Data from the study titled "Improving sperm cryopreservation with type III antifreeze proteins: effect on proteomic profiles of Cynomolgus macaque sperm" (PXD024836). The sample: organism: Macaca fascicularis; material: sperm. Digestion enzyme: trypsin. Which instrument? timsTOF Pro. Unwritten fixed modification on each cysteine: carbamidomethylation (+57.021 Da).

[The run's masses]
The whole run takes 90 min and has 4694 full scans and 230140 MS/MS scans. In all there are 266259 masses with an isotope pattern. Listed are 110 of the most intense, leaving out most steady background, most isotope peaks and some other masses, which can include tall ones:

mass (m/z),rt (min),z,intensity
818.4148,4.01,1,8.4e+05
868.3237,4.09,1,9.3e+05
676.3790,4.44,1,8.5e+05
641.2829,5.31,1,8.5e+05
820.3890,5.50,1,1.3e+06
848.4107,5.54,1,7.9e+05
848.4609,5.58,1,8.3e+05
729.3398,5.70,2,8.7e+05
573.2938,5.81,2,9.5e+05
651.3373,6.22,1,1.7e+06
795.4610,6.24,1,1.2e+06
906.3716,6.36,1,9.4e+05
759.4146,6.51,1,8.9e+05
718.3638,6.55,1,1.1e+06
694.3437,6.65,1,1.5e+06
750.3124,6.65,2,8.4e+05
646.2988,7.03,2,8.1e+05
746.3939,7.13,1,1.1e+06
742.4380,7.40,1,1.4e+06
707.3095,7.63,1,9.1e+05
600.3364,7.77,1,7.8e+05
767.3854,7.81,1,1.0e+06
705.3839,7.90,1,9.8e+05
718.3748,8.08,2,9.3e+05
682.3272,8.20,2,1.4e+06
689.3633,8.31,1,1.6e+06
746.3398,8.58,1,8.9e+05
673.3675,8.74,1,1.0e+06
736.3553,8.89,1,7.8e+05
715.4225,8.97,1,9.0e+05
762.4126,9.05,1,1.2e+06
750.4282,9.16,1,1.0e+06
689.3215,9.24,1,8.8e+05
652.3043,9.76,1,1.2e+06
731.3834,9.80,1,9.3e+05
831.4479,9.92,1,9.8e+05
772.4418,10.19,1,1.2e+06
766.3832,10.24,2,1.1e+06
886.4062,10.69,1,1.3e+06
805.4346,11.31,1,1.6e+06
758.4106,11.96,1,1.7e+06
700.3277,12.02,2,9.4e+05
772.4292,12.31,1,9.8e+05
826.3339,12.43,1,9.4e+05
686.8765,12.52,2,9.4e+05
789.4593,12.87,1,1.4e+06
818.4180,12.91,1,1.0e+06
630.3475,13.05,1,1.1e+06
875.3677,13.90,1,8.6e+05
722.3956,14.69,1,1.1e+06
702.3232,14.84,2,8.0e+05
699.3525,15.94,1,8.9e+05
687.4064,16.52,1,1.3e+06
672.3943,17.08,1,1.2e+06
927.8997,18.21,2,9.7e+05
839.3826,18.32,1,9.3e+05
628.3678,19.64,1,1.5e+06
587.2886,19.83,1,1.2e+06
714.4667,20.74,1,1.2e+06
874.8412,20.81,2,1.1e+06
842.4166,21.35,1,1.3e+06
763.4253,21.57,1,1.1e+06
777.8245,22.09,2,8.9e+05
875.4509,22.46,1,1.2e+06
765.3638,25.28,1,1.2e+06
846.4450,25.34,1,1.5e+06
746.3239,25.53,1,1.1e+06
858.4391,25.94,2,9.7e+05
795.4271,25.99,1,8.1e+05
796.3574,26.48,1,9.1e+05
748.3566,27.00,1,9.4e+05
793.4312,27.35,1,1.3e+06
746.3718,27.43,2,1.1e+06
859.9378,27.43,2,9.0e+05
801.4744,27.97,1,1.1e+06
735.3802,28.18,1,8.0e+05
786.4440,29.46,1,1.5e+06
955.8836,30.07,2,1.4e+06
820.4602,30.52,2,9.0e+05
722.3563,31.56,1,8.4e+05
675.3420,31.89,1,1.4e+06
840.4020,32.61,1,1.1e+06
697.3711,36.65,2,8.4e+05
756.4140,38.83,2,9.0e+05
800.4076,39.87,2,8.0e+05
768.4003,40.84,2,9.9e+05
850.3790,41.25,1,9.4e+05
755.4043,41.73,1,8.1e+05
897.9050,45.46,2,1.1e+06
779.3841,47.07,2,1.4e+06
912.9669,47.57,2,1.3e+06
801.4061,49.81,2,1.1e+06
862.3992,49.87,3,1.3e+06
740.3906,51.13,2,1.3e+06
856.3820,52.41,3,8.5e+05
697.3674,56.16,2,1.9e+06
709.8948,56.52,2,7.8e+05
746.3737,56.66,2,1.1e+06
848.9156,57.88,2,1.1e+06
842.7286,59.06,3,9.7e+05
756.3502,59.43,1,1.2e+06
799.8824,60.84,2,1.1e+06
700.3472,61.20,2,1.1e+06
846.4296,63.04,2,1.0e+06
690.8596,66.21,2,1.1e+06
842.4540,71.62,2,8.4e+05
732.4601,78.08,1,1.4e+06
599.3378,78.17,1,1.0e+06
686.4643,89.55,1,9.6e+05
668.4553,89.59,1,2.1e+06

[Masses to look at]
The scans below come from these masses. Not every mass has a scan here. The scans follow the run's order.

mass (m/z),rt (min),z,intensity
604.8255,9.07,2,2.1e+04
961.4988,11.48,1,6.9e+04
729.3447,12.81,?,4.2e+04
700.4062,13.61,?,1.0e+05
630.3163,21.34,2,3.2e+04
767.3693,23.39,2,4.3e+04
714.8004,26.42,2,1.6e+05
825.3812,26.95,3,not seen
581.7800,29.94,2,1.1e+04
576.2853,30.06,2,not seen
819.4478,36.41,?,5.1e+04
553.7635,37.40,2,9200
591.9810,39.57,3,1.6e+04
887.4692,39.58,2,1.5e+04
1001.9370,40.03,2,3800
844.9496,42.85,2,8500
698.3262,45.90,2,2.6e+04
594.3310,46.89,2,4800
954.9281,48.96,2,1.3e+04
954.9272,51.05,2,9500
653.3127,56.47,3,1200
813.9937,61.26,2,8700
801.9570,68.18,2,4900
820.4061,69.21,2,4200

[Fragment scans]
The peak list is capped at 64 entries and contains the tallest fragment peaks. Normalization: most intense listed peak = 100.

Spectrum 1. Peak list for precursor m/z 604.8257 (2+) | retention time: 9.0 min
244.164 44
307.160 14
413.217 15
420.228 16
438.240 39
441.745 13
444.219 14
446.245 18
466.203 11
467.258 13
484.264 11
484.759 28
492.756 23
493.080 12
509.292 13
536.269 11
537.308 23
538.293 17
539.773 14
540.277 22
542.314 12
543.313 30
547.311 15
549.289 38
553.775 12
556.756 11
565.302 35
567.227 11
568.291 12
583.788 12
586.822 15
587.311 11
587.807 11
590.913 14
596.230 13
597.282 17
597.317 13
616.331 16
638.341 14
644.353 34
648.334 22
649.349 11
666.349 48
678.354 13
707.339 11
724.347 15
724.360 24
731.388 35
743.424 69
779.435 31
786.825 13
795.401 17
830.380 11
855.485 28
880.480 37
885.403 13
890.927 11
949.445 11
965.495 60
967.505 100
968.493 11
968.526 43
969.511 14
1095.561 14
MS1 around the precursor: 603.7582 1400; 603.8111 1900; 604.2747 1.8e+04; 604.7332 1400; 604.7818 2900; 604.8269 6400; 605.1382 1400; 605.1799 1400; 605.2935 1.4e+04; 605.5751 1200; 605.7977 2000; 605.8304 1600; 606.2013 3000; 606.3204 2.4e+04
What it could be: {"LQSHVTLGEPK": "99%"}
Assigned peaks:
- y2, 244.164
- y9 2+, 484.264
- a5, 537.308
- y10-NH3 2+, 539.773
- y5, 543.313
- b5, 565.302
- y6, 644.353
- b6-H2O, 648.334
- b6, 666.349
- y7, 743.424
- b7, 779.435
- y8, 880.480
- b9, 965.495
- y9, 967.505
- y10, 1095.561

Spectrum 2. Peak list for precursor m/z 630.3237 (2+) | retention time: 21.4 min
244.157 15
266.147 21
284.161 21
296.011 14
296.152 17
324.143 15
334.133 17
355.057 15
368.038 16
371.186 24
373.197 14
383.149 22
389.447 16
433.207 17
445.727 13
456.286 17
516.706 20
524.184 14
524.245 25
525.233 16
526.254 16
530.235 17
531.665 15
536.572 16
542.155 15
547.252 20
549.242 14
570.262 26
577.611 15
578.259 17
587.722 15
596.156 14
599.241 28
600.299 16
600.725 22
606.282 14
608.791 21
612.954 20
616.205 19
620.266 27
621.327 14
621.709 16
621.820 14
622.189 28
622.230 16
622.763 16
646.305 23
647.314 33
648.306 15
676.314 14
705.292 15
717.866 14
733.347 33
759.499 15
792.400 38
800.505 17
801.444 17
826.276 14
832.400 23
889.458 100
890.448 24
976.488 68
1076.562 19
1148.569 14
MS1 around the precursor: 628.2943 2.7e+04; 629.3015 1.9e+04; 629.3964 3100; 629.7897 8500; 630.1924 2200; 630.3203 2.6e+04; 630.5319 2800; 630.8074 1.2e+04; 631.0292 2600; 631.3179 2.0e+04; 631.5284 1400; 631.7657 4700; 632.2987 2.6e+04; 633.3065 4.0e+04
What it could be: {"SPVSPPQHWPK": "40%"}
Assigned peaks:
- b3-H2O, 266.147
- b3, 284.161
- b4, 371.186
- precursor-H2O 2+, 621.327
- precursor-NH3 2+, 621.820
- internal-PPQHW, 646.305
- b7-NH3, 676.314
- y6, 792.400
- y7, 889.458
- y8, 976.488

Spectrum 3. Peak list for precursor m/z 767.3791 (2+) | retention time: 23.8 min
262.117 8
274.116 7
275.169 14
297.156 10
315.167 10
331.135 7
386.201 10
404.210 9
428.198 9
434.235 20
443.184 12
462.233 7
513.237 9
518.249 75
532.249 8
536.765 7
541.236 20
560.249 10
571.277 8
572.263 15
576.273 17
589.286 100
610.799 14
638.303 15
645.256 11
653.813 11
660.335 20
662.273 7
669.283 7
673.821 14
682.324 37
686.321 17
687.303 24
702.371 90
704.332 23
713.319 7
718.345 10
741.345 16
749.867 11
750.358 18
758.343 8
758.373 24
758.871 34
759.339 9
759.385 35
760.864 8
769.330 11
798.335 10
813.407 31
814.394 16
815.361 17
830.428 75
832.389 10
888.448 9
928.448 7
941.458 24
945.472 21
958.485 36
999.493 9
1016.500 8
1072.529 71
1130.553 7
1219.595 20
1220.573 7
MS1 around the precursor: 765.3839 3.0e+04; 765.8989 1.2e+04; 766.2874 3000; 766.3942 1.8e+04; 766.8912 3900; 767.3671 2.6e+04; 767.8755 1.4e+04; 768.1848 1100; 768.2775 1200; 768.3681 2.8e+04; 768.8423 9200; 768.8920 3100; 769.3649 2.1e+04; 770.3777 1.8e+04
What it could be: {"GLGSFNQQLANEQK": "99%"}
Assigned peaks:
- internal-FN, 262.117
- y2, 275.169
- b4-H2O, 297.156
- b4, 315.167
- y3-H2O, 386.201
- y3, 404.210
- a5, 434.235
- internal-ANEQ, 443.184
- b5, 462.233
- y4, 518.249
- y9 2+, 536.765
- y5-H2O, 571.277
- y5-NH3, 572.263
- b6, 576.273
- y5, 589.286
- y11 2+, 653.813
- y12-NH3 2+, 673.821
- y12 2+, 682.324
- b7-H2O, 686.321
- b7-NH3, 687.303
- y6, 702.371
- b7, 704.332
- precursor-H2O 2+, 758.373
- precursor-NH3 2+, 758.871
- y7-NH3, 813.407
- b8-NH3, 815.361
- y7, 830.428
- b8, 832.389
- b9-NH3, 928.448
- y8-NH3, 941.458
- b9, 945.472
- y8, 958.485
- b10-NH3, 999.493
- b10, 1016.500
- y9, 1072.529
- b11, 1130.553
- y10, 1219.595

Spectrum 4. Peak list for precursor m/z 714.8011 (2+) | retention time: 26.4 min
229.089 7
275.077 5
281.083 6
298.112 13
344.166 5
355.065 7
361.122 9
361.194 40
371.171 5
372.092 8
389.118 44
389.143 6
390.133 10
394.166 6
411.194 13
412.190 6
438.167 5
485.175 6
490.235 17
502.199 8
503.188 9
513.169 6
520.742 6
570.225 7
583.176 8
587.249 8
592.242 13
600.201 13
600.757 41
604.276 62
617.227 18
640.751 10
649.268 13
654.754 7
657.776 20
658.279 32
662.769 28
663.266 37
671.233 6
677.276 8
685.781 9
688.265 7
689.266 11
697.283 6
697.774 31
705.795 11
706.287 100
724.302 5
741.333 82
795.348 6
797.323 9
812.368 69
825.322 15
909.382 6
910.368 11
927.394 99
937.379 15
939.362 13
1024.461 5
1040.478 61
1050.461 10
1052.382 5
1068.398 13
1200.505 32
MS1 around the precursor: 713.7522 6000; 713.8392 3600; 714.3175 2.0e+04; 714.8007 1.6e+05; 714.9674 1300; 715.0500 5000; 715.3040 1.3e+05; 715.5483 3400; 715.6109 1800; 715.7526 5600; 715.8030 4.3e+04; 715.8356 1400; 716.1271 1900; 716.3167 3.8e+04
What it could be: {"NNCLDAHNEWR": "99%"}
Assigned peaks:
- b2, 229.089
- internal-NC, 275.077
- y2-NH3, 344.166
- a3, 361.122
- y2, 361.194
- y5 2+, 371.171
- b3-NH3, 372.092
- b3, 389.118
- internal-CLD, 389.143
- internal-DAHN, 438.167
- b4-NH3, 485.175
- y3, 490.235
- b4, 502.199
- internal-NCLD, 503.188
- y8 2+, 520.742
- y4-NH3, 587.249
- y9-NH3 2+, 592.242
- b5-NH3, 600.201
- y9 2+, 600.757
- y4, 604.276
- b5, 617.227
- y10-NH3 2+, 649.268
- y10 2+, 657.776
- y10 2+ iso1, 658.279
- b6-NH3, 671.233
- b6, 688.265
- precursor-H2O 2+, 705.795
- precursor-NH3 2+, 706.287
- y5-NH3, 724.302
- y5, 741.333
- y6-NH3, 795.348
- a7, 797.323
- y6, 812.368
- b7, 825.322
- y7-H2O, 909.382
- y7-NH3, 910.368
- y7, 927.394
- b8, 939.362
- y8, 1040.478
- b9, 1068.398
- y9, 1200.505

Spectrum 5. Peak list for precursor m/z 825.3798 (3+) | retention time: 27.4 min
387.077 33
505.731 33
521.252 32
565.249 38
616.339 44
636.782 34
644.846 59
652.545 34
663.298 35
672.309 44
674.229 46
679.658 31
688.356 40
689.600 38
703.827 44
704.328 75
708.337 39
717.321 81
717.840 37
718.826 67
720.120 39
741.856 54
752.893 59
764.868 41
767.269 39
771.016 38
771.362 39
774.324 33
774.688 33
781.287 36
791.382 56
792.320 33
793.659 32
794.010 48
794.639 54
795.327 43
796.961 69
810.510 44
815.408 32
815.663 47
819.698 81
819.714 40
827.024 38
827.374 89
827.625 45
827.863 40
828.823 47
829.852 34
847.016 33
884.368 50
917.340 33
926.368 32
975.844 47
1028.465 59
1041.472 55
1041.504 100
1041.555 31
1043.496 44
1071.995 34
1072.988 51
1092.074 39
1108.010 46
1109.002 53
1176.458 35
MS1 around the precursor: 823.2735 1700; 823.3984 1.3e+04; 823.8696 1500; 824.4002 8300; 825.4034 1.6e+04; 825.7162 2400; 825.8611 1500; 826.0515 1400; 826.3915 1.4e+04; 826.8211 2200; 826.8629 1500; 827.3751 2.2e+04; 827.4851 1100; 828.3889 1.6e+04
What it could be: {"YPASNQLDRDCLPEQQQQQR": "55%"}
Assigned peaks:
- y8 2+, 521.252
- b12 2+, 717.321
- y6, 815.408
- precursor-NH3 3+, 819.714
- y16 2+, 1028.465
- y8, 1041.504
- y17 2+, 1071.995

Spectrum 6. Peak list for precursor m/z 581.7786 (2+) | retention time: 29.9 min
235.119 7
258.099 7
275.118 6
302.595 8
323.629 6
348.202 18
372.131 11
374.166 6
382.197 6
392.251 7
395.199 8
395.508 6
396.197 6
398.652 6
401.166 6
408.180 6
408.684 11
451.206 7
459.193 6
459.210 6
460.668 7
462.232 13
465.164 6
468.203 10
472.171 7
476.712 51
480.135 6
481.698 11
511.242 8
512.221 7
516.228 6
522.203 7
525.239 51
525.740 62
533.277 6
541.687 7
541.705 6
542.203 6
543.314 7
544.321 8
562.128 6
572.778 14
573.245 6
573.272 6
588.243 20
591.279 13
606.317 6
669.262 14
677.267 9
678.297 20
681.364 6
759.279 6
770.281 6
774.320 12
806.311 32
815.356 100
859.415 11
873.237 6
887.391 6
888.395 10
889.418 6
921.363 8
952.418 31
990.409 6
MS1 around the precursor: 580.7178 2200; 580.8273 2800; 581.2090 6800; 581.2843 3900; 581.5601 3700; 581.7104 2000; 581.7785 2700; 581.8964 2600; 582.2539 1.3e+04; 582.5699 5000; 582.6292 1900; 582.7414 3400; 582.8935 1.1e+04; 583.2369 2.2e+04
What it could be: {"IPHHSEWEK": "99%"}
Assigned peaks:
- internal-PH, 235.119
- b3, 348.202
- y6 2+, 408.180
- y3, 462.232
- y7-NH3 2+, 468.203
- y7 2+, 476.712
- y8-H2O 2+, 516.228
- y8 2+, 525.239
- y8 2+ iso1, 525.740
- precursor-H2O 2+, 572.778
- precursor-NH3 2+, 573.272
- internal-PHHSE, 588.243
- y4, 591.279
- y5, 678.297
- internal-PHHSEW, 774.320
- y6, 815.356
- a7, 859.415
- b7, 887.391
- y7, 952.418

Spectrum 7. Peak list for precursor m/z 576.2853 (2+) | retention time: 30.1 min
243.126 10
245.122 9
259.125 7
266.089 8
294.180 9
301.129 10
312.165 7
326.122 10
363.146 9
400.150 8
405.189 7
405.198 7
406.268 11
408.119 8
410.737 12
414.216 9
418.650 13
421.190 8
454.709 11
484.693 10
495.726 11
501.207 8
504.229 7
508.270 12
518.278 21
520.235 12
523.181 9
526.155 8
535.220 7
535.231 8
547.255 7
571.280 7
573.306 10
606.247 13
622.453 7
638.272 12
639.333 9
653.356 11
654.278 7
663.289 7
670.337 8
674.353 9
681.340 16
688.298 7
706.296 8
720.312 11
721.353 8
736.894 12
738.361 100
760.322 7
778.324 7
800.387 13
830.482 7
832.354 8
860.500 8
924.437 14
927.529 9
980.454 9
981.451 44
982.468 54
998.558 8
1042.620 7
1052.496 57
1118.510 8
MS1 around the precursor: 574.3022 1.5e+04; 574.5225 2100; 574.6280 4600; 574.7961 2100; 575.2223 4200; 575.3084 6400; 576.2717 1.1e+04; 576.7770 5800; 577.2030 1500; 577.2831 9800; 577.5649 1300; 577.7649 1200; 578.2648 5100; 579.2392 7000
What it could be: {"VAGWGYIEEK": "99%"}
Assigned peaks:
- y2-NH3, 259.125
- internal-GWG, 301.129
- y3, 405.198
- y4, 518.278
- y5, 681.340
- y6, 738.361
- y7, 924.437
- y8, 981.451
- y9, 1052.496

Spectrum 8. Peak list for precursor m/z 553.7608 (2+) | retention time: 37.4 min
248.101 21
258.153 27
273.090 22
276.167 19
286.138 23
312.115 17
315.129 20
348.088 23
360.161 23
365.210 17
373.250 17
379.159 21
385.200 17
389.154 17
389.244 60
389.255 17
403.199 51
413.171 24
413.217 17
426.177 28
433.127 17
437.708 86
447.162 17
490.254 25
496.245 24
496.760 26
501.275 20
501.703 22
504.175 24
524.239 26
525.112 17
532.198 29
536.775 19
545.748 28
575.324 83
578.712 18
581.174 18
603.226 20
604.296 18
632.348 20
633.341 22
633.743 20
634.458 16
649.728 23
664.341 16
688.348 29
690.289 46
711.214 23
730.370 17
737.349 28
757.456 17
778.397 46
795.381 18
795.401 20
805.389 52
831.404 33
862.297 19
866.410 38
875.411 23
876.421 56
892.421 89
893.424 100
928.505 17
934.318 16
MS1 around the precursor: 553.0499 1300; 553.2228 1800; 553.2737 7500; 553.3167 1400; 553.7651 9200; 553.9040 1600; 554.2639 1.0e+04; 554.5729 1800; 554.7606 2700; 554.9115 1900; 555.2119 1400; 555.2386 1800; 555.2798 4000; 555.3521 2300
What it could be: {"DVN[Ammonia-loss]YGWITR": "75%"}
Assigned peaks:
- y2-H2O, 258.153
- y2, 276.167
- b3, 312.115
- y3, 389.255
- y7-H2O 2+, 437.708
- y8 2+, 496.245
- b5, 532.198
- y4, 575.324
- y5, 632.348
- y6-NH3, 778.397
- y6, 795.401
- y7-NH3, 875.411
- y7, 892.421
- y7 iso1, 893.424

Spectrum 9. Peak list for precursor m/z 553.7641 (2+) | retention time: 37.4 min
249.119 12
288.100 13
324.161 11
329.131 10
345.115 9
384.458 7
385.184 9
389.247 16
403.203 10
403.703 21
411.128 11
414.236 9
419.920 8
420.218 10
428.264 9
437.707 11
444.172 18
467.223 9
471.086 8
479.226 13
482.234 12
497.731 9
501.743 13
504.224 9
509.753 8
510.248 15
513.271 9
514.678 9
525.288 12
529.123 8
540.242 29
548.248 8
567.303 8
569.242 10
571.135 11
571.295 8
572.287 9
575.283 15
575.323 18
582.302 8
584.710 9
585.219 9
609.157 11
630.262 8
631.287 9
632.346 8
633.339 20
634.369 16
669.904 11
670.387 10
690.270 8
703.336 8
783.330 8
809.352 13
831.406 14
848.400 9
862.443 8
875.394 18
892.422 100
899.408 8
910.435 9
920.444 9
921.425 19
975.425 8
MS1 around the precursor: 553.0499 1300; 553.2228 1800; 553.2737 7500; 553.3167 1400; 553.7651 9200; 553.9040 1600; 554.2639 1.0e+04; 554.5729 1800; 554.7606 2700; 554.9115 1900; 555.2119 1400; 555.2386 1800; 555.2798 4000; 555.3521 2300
What it could be: {"DVN[Ammonia-loss]YGWITR": "50%"}
Assigned peaks:
- y3, 389.247
- y7-H2O 2+, 437.707
- y4, 575.323
- y5, 632.346
- y7-NH3, 875.394
- y7, 892.422

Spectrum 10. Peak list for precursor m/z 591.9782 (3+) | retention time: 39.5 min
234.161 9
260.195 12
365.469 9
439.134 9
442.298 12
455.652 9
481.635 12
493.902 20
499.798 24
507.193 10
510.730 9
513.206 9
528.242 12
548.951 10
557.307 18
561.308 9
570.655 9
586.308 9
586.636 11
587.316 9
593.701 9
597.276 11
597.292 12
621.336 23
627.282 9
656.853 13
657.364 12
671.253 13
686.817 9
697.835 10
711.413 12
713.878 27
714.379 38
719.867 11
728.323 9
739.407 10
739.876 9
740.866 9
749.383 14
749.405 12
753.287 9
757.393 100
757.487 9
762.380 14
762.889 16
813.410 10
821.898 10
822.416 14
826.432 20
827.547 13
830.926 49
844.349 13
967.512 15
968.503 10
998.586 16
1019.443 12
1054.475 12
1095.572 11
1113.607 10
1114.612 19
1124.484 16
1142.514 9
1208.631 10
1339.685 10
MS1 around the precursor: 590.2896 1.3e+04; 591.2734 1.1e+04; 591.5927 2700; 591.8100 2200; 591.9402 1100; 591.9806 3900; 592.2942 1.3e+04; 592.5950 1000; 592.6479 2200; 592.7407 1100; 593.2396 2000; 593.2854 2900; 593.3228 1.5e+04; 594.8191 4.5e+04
What it could be: {"LFSNAQDGDRPLSILK": "99%"}
Assigned peaks:
- y2, 260.195
- y4-H2O, 442.298
- y9 2+, 499.798
- y10 2+, 557.307
- precursor-NH3 3+, 586.308
- y11 2+, 621.336
- y12 2+, 656.853
- y13 2+, 713.878
- y13 2+ iso1, 714.379
- y14 2+, 757.393
- y15-NH3 2+, 822.416
- y15 2+, 830.926
- y9, 998.586
- y10, 1113.607

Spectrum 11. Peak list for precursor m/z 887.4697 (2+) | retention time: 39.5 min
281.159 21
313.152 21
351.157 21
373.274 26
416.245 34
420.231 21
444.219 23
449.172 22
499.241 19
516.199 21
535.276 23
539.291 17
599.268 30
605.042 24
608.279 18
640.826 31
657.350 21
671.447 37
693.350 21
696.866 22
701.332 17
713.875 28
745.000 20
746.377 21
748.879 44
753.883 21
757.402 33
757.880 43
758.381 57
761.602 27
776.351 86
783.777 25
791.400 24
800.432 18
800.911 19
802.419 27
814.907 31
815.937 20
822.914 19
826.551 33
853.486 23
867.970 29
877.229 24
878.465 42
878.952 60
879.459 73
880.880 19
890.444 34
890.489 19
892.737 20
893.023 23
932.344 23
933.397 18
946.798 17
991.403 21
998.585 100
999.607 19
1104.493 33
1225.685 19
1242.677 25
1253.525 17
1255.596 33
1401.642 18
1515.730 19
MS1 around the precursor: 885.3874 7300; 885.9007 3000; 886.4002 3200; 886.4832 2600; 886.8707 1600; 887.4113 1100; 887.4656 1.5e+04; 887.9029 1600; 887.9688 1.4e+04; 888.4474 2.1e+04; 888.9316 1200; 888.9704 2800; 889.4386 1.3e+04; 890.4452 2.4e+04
Same neutral mass as scan 10, at another charge and at about the same time. Recurring here: scan 10's y9, y13 2+ and y14 2+.
What it could be: {"LFSNAQDGDRPLSILK": "90%"}
Assigned peaks:
- y3, 373.274
- b4-H2O, 444.219
- b13 2+, 701.332
- y13 2+, 713.875
- b14-H2O 2+, 748.879
- y14 2+, 757.402
- b14 2+, 757.880
- b14 2+ iso1, 758.381
- b7, 776.351
- y7, 826.551
- precursor-H2O 2+, 878.465
- precursor-NH3 2+, 878.952
- precursor-NH3 2+ iso1, 879.459
- y9, 998.585
- b10, 1104.493
- b13, 1401.642

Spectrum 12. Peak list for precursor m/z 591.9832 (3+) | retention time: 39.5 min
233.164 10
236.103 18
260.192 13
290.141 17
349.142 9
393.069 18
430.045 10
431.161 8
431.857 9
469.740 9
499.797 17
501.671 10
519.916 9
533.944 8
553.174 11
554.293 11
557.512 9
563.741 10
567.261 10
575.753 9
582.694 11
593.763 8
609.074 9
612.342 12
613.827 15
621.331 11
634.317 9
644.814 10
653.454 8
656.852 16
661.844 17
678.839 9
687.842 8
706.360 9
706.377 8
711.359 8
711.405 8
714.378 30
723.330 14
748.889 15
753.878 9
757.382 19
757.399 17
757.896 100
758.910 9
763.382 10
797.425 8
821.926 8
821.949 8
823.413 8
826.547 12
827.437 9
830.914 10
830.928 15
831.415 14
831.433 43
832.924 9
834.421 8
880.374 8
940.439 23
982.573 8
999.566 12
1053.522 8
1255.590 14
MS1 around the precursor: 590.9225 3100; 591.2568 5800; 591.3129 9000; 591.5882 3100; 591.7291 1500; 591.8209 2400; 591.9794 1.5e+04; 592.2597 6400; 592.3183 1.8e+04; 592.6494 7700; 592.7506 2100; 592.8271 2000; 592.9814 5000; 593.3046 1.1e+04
Same neutral mass as scan 11, in a different charge state and at about the same time. The peaks in common include that scan's b14 2+, y7 and y14 2+.
What it could be: {"LFSNAQDGDRPLSILK": "90%"}
Assigned peaks:
- a2, 233.164
- y2, 260.192
- y9 2+, 499.797
- y11-H2O 2+, 612.342
- y11 2+, 621.331
- y12 2+, 656.852
- b14-H2O 2+, 748.889
- y14 2+, 757.399
- b14 2+, 757.896
- y15-H2O 2+, 821.926
- y7, 826.547
- y15 2+, 830.928

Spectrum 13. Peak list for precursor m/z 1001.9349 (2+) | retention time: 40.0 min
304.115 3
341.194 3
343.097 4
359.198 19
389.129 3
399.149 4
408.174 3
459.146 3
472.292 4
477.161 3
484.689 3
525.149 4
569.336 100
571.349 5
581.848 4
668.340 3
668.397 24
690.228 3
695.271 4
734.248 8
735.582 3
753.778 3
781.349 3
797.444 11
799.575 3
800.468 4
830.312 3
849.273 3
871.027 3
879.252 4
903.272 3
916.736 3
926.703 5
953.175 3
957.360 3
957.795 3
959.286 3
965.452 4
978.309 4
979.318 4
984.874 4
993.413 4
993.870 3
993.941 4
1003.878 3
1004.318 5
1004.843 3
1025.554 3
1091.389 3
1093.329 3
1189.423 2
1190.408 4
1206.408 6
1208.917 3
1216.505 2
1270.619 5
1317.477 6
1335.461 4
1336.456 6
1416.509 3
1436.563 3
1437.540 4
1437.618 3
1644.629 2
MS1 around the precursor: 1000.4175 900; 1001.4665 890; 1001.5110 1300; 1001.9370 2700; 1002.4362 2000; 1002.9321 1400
What it could be: {"GDSESEEDEDLEVPIPSR": "99%"}
Assigned peaks:
- y3-H2O, 341.194
- y3, 359.198
- b4, 389.129
- y4, 472.292
- y5, 569.336
- y6, 668.397
- b7, 734.248
- y7, 797.444
- b8, 849.273
- b9, 978.309
- b9 iso1, 979.318
- precursor-NH3 2+, 993.413
- y9, 1025.554
- b10, 1093.329
- b11, 1206.408
- b12-H2O, 1317.477
- b12, 1335.461
- b12 iso1, 1336.456
- b13-H2O, 1416.509

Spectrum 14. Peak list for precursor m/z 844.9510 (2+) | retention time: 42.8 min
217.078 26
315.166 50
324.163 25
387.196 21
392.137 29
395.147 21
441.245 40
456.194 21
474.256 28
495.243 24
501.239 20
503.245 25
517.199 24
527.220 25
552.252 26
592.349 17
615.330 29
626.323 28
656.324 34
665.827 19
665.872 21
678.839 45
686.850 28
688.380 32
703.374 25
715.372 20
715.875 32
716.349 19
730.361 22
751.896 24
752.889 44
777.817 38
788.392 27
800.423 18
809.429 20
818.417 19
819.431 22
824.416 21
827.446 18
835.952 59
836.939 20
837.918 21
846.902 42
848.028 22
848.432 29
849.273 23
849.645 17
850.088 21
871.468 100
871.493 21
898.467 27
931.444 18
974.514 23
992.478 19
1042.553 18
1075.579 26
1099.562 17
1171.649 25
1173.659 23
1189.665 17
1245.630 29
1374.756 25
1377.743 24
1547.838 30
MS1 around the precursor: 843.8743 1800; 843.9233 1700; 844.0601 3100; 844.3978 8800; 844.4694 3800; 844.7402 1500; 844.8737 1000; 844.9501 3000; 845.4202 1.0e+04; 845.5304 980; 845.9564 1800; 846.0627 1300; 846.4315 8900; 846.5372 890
What it could be: {"SVQWITRPEFQGLK": "99%"}
Assigned peaks:
- b3, 315.166
- b4, 501.239
- y5, 592.349
- b11 2+, 686.850
- y6-H2O, 703.374
- b6, 715.372
- y12 2+, 751.896
- y7-H2O, 800.423
- precursor-H2O 2+, 835.952
- b7, 871.468
- y9, 1075.579
- y10-NH3, 1171.649
- y11, 1374.756

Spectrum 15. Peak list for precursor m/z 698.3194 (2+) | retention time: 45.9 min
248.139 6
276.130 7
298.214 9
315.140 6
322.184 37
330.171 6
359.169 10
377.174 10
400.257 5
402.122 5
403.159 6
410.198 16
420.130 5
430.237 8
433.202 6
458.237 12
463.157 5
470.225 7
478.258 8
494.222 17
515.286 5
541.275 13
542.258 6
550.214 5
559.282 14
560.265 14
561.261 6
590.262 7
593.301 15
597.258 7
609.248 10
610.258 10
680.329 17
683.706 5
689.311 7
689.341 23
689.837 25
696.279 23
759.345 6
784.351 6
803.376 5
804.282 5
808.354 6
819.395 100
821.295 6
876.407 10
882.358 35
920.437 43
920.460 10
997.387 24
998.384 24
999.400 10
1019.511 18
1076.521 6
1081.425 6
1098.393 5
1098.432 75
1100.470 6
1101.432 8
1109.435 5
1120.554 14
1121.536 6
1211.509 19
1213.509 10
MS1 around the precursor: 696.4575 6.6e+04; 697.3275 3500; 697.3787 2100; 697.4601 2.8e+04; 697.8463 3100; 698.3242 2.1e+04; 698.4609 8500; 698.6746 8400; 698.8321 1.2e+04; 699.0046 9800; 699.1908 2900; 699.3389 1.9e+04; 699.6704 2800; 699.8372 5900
What it could be: {"ALLTDWSDDTMK": "99%"}
Assigned peaks:
- b3, 298.214
- internal-TDW, 403.159
- y4, 494.222
- y10-H2O 2+, 597.258
- y5, 609.248
- precursor-H2O 2+, 689.311
- y6, 696.279
- y7, 882.358
- y8, 997.387
- y8 iso1, 998.384
- y9, 1098.432
- b10-H2O, 1100.470
- y10, 1211.509

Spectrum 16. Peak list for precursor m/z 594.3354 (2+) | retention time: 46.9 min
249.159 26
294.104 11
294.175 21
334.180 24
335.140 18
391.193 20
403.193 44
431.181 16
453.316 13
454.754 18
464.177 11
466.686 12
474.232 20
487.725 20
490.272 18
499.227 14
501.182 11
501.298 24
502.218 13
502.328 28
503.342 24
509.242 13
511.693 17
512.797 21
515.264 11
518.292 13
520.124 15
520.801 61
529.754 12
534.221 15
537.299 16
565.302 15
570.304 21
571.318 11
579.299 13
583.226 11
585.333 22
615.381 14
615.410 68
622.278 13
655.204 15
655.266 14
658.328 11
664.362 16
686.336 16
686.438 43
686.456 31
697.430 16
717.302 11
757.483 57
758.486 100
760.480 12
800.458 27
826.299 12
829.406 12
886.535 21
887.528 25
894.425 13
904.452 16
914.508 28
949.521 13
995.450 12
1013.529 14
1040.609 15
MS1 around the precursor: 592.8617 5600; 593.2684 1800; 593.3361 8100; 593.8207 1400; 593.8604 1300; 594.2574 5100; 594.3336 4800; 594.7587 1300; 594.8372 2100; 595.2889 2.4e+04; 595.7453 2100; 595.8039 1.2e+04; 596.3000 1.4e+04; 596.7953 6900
What it could be: {"FAT[Dehydrated]EAAITILR": "85%"}
Assigned peaks:
- a4, 403.193
- b4, 431.181
- a5, 474.232
- b5, 502.218
- y4, 502.328
- y10 2+, 520.801
- precursor-H2O 2+, 585.333
- y5, 615.410
- b7, 686.336
- y6, 686.456
- y7, 757.483
- y8, 886.535
- y10, 1040.609

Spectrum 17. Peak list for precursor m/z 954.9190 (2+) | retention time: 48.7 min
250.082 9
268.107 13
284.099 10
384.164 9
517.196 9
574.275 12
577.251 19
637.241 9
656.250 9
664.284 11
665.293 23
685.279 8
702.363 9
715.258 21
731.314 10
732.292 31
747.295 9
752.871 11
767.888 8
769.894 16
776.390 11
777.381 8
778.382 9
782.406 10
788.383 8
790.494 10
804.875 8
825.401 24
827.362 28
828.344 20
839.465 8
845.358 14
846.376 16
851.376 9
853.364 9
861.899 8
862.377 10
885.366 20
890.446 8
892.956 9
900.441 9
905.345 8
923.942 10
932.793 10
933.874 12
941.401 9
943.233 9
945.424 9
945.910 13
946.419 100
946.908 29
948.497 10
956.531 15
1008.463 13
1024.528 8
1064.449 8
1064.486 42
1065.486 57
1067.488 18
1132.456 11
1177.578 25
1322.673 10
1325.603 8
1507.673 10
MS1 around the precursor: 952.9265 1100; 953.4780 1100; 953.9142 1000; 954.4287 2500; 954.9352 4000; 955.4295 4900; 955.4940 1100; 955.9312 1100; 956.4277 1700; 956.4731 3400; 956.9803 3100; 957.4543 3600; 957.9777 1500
What it could be: {"WNTDNTLGTEISWEN[Deamidated]K": "80%"}
Assigned peaks:
- b2-NH3, 284.099
- b3-H2O, 384.164
- b4, 517.196
- y4, 577.251
- y5, 664.284
- b6-NH3, 715.258
- b6, 732.292
- y6, 777.381
- y14 2+, 804.875
- b7-H2O, 827.362
- b7-NH3, 828.344
- y15-NH3 2+, 853.364
- y15 2+, 861.899
- b8-NH3, 885.366
- precursor-NH3 2+, 946.419
- y9, 1064.486
- y10, 1177.578
- y13, 1507.673

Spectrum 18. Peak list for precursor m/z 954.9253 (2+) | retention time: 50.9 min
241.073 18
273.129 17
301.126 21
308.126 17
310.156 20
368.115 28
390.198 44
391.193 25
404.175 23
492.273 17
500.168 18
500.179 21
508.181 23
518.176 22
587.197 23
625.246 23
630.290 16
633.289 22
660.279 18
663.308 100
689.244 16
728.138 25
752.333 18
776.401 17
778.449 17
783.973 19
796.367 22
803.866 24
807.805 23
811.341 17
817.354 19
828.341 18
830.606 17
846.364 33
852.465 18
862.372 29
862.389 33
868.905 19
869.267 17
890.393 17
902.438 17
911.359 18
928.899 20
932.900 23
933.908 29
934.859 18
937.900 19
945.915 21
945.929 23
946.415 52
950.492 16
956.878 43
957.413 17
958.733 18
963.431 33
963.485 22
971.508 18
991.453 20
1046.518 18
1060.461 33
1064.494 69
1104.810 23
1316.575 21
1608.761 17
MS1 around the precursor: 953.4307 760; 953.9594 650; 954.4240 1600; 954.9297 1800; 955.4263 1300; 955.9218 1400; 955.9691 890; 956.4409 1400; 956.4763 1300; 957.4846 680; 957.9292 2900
What it could be: unknown

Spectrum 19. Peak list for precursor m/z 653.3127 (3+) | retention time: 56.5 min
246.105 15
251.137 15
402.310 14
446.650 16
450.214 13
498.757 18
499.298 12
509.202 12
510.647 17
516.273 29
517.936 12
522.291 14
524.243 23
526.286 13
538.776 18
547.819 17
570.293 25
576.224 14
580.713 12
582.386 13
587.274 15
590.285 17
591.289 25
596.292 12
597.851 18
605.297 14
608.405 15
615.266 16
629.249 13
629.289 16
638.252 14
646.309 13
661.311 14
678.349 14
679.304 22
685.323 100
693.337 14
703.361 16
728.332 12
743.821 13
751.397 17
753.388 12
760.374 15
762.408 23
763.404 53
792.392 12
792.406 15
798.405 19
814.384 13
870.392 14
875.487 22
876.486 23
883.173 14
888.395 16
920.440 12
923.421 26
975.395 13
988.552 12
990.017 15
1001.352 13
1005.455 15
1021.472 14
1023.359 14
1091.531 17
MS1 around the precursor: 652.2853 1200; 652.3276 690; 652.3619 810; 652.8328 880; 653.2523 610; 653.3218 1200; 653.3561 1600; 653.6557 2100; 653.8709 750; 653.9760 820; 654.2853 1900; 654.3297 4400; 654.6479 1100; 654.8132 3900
What it could be: no confident match

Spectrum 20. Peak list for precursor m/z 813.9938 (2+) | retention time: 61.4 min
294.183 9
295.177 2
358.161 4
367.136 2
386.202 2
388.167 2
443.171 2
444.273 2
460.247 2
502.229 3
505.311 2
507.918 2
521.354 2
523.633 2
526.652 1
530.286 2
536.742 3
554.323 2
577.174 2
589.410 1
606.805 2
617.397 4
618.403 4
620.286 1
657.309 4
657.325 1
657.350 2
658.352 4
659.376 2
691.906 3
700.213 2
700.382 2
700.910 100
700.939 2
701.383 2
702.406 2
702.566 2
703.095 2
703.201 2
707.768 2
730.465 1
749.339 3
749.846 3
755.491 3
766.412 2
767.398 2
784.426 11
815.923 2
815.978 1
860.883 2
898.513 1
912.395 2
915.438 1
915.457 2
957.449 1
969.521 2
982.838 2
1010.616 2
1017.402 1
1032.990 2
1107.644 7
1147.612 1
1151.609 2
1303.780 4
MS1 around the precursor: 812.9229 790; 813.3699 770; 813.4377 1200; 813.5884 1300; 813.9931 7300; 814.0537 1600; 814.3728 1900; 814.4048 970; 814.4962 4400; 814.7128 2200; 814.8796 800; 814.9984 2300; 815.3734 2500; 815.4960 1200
What it could be: no reliable match

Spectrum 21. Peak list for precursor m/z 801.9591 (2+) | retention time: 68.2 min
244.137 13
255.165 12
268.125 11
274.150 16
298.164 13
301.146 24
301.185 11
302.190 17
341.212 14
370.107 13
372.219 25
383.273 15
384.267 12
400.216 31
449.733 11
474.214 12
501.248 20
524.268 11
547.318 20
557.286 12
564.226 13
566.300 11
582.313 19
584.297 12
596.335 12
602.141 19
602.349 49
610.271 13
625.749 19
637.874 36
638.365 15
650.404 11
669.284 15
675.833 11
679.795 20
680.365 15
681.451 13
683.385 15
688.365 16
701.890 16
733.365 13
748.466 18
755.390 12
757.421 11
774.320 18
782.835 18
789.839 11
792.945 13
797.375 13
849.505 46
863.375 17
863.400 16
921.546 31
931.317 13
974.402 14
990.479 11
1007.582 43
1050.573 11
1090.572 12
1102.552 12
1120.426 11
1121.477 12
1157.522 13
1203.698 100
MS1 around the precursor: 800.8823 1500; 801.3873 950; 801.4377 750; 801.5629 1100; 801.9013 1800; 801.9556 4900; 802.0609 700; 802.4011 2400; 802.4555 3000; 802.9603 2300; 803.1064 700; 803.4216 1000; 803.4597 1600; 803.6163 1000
What it could be: {"VTGAAPVSATVLTFLR": "85%"}
Assigned peaks:
- a5, 372.219
- b5, 400.216
- b7, 596.335
- y11 2+, 602.349
- y12 2+, 637.874
- y6, 748.466
- precursor-H2O 2+, 792.945
- y7, 849.505
- y9, 1007.582
- y11, 1203.698

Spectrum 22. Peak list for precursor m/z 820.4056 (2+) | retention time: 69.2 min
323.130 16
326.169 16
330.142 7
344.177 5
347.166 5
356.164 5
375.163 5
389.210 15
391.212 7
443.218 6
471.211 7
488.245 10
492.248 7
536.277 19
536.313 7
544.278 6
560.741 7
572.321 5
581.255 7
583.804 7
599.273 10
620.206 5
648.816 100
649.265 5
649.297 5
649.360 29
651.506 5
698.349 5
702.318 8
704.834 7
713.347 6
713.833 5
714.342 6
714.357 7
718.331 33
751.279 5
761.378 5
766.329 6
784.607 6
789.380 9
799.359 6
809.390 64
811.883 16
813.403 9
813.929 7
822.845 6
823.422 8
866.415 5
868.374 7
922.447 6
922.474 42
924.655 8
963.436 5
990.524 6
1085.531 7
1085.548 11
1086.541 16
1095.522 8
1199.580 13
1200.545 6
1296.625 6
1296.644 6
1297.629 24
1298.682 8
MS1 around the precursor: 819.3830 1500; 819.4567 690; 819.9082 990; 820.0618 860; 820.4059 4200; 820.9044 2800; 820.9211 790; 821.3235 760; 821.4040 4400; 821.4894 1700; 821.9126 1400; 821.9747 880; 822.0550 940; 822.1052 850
What it could be: {"LTEPNYLCLFDVR": "99%"}
Assigned peaks:
- b3-H2O, 326.169
- b3, 344.177
- internal-PNY, 375.163
- y3, 389.210
- internal-PNYL, 488.245
- y4, 536.277
- y10 2+, 648.816
- y5, 649.360
- y11-NH3 2+, 704.834
- y11 2+, 713.347
- b6, 718.331
- y6, 809.390
- precursor-NH3 2+, 811.883
- b7-H2O, 813.403
- y7, 922.474
- y8, 1085.548
- y9, 1199.580
- y10, 1296.644

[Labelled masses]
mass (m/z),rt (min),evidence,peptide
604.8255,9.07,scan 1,LQSHVTLGEPK
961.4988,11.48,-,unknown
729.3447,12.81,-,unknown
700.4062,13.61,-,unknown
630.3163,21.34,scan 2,SPVSPPQHWPK (only a guess)
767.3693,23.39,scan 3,GLGSFNQQLANEQK
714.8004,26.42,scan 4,NNCLDAHNEWR
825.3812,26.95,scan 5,YPASNQLDRDCLPEQQQQQR (uncertain)
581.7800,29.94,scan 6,IPHHSEWEK
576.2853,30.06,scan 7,VAGWGYIEEK
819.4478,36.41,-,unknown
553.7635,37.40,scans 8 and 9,DVN[Ammonia-loss]YGWITR (uncertain)
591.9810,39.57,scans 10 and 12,LFSNAQDGDRPLSILK
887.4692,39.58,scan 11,LFSNAQDGDRPLSILK
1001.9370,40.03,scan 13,GDSESEEDEDLEVPIPSR
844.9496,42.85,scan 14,SVQWITRPEFQGLK
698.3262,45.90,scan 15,ALLTDWSDDTMK
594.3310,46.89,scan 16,FAT[Dehydrated]EAAITILR
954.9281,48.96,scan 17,WNTDNTLGTEISWEN[Deamidated]K (uncertain)
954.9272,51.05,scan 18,unknown
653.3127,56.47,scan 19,unknown
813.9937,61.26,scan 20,unknown
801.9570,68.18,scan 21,VTGAAPVSATVLTFLR
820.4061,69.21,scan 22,LTEPNYLCLFDVR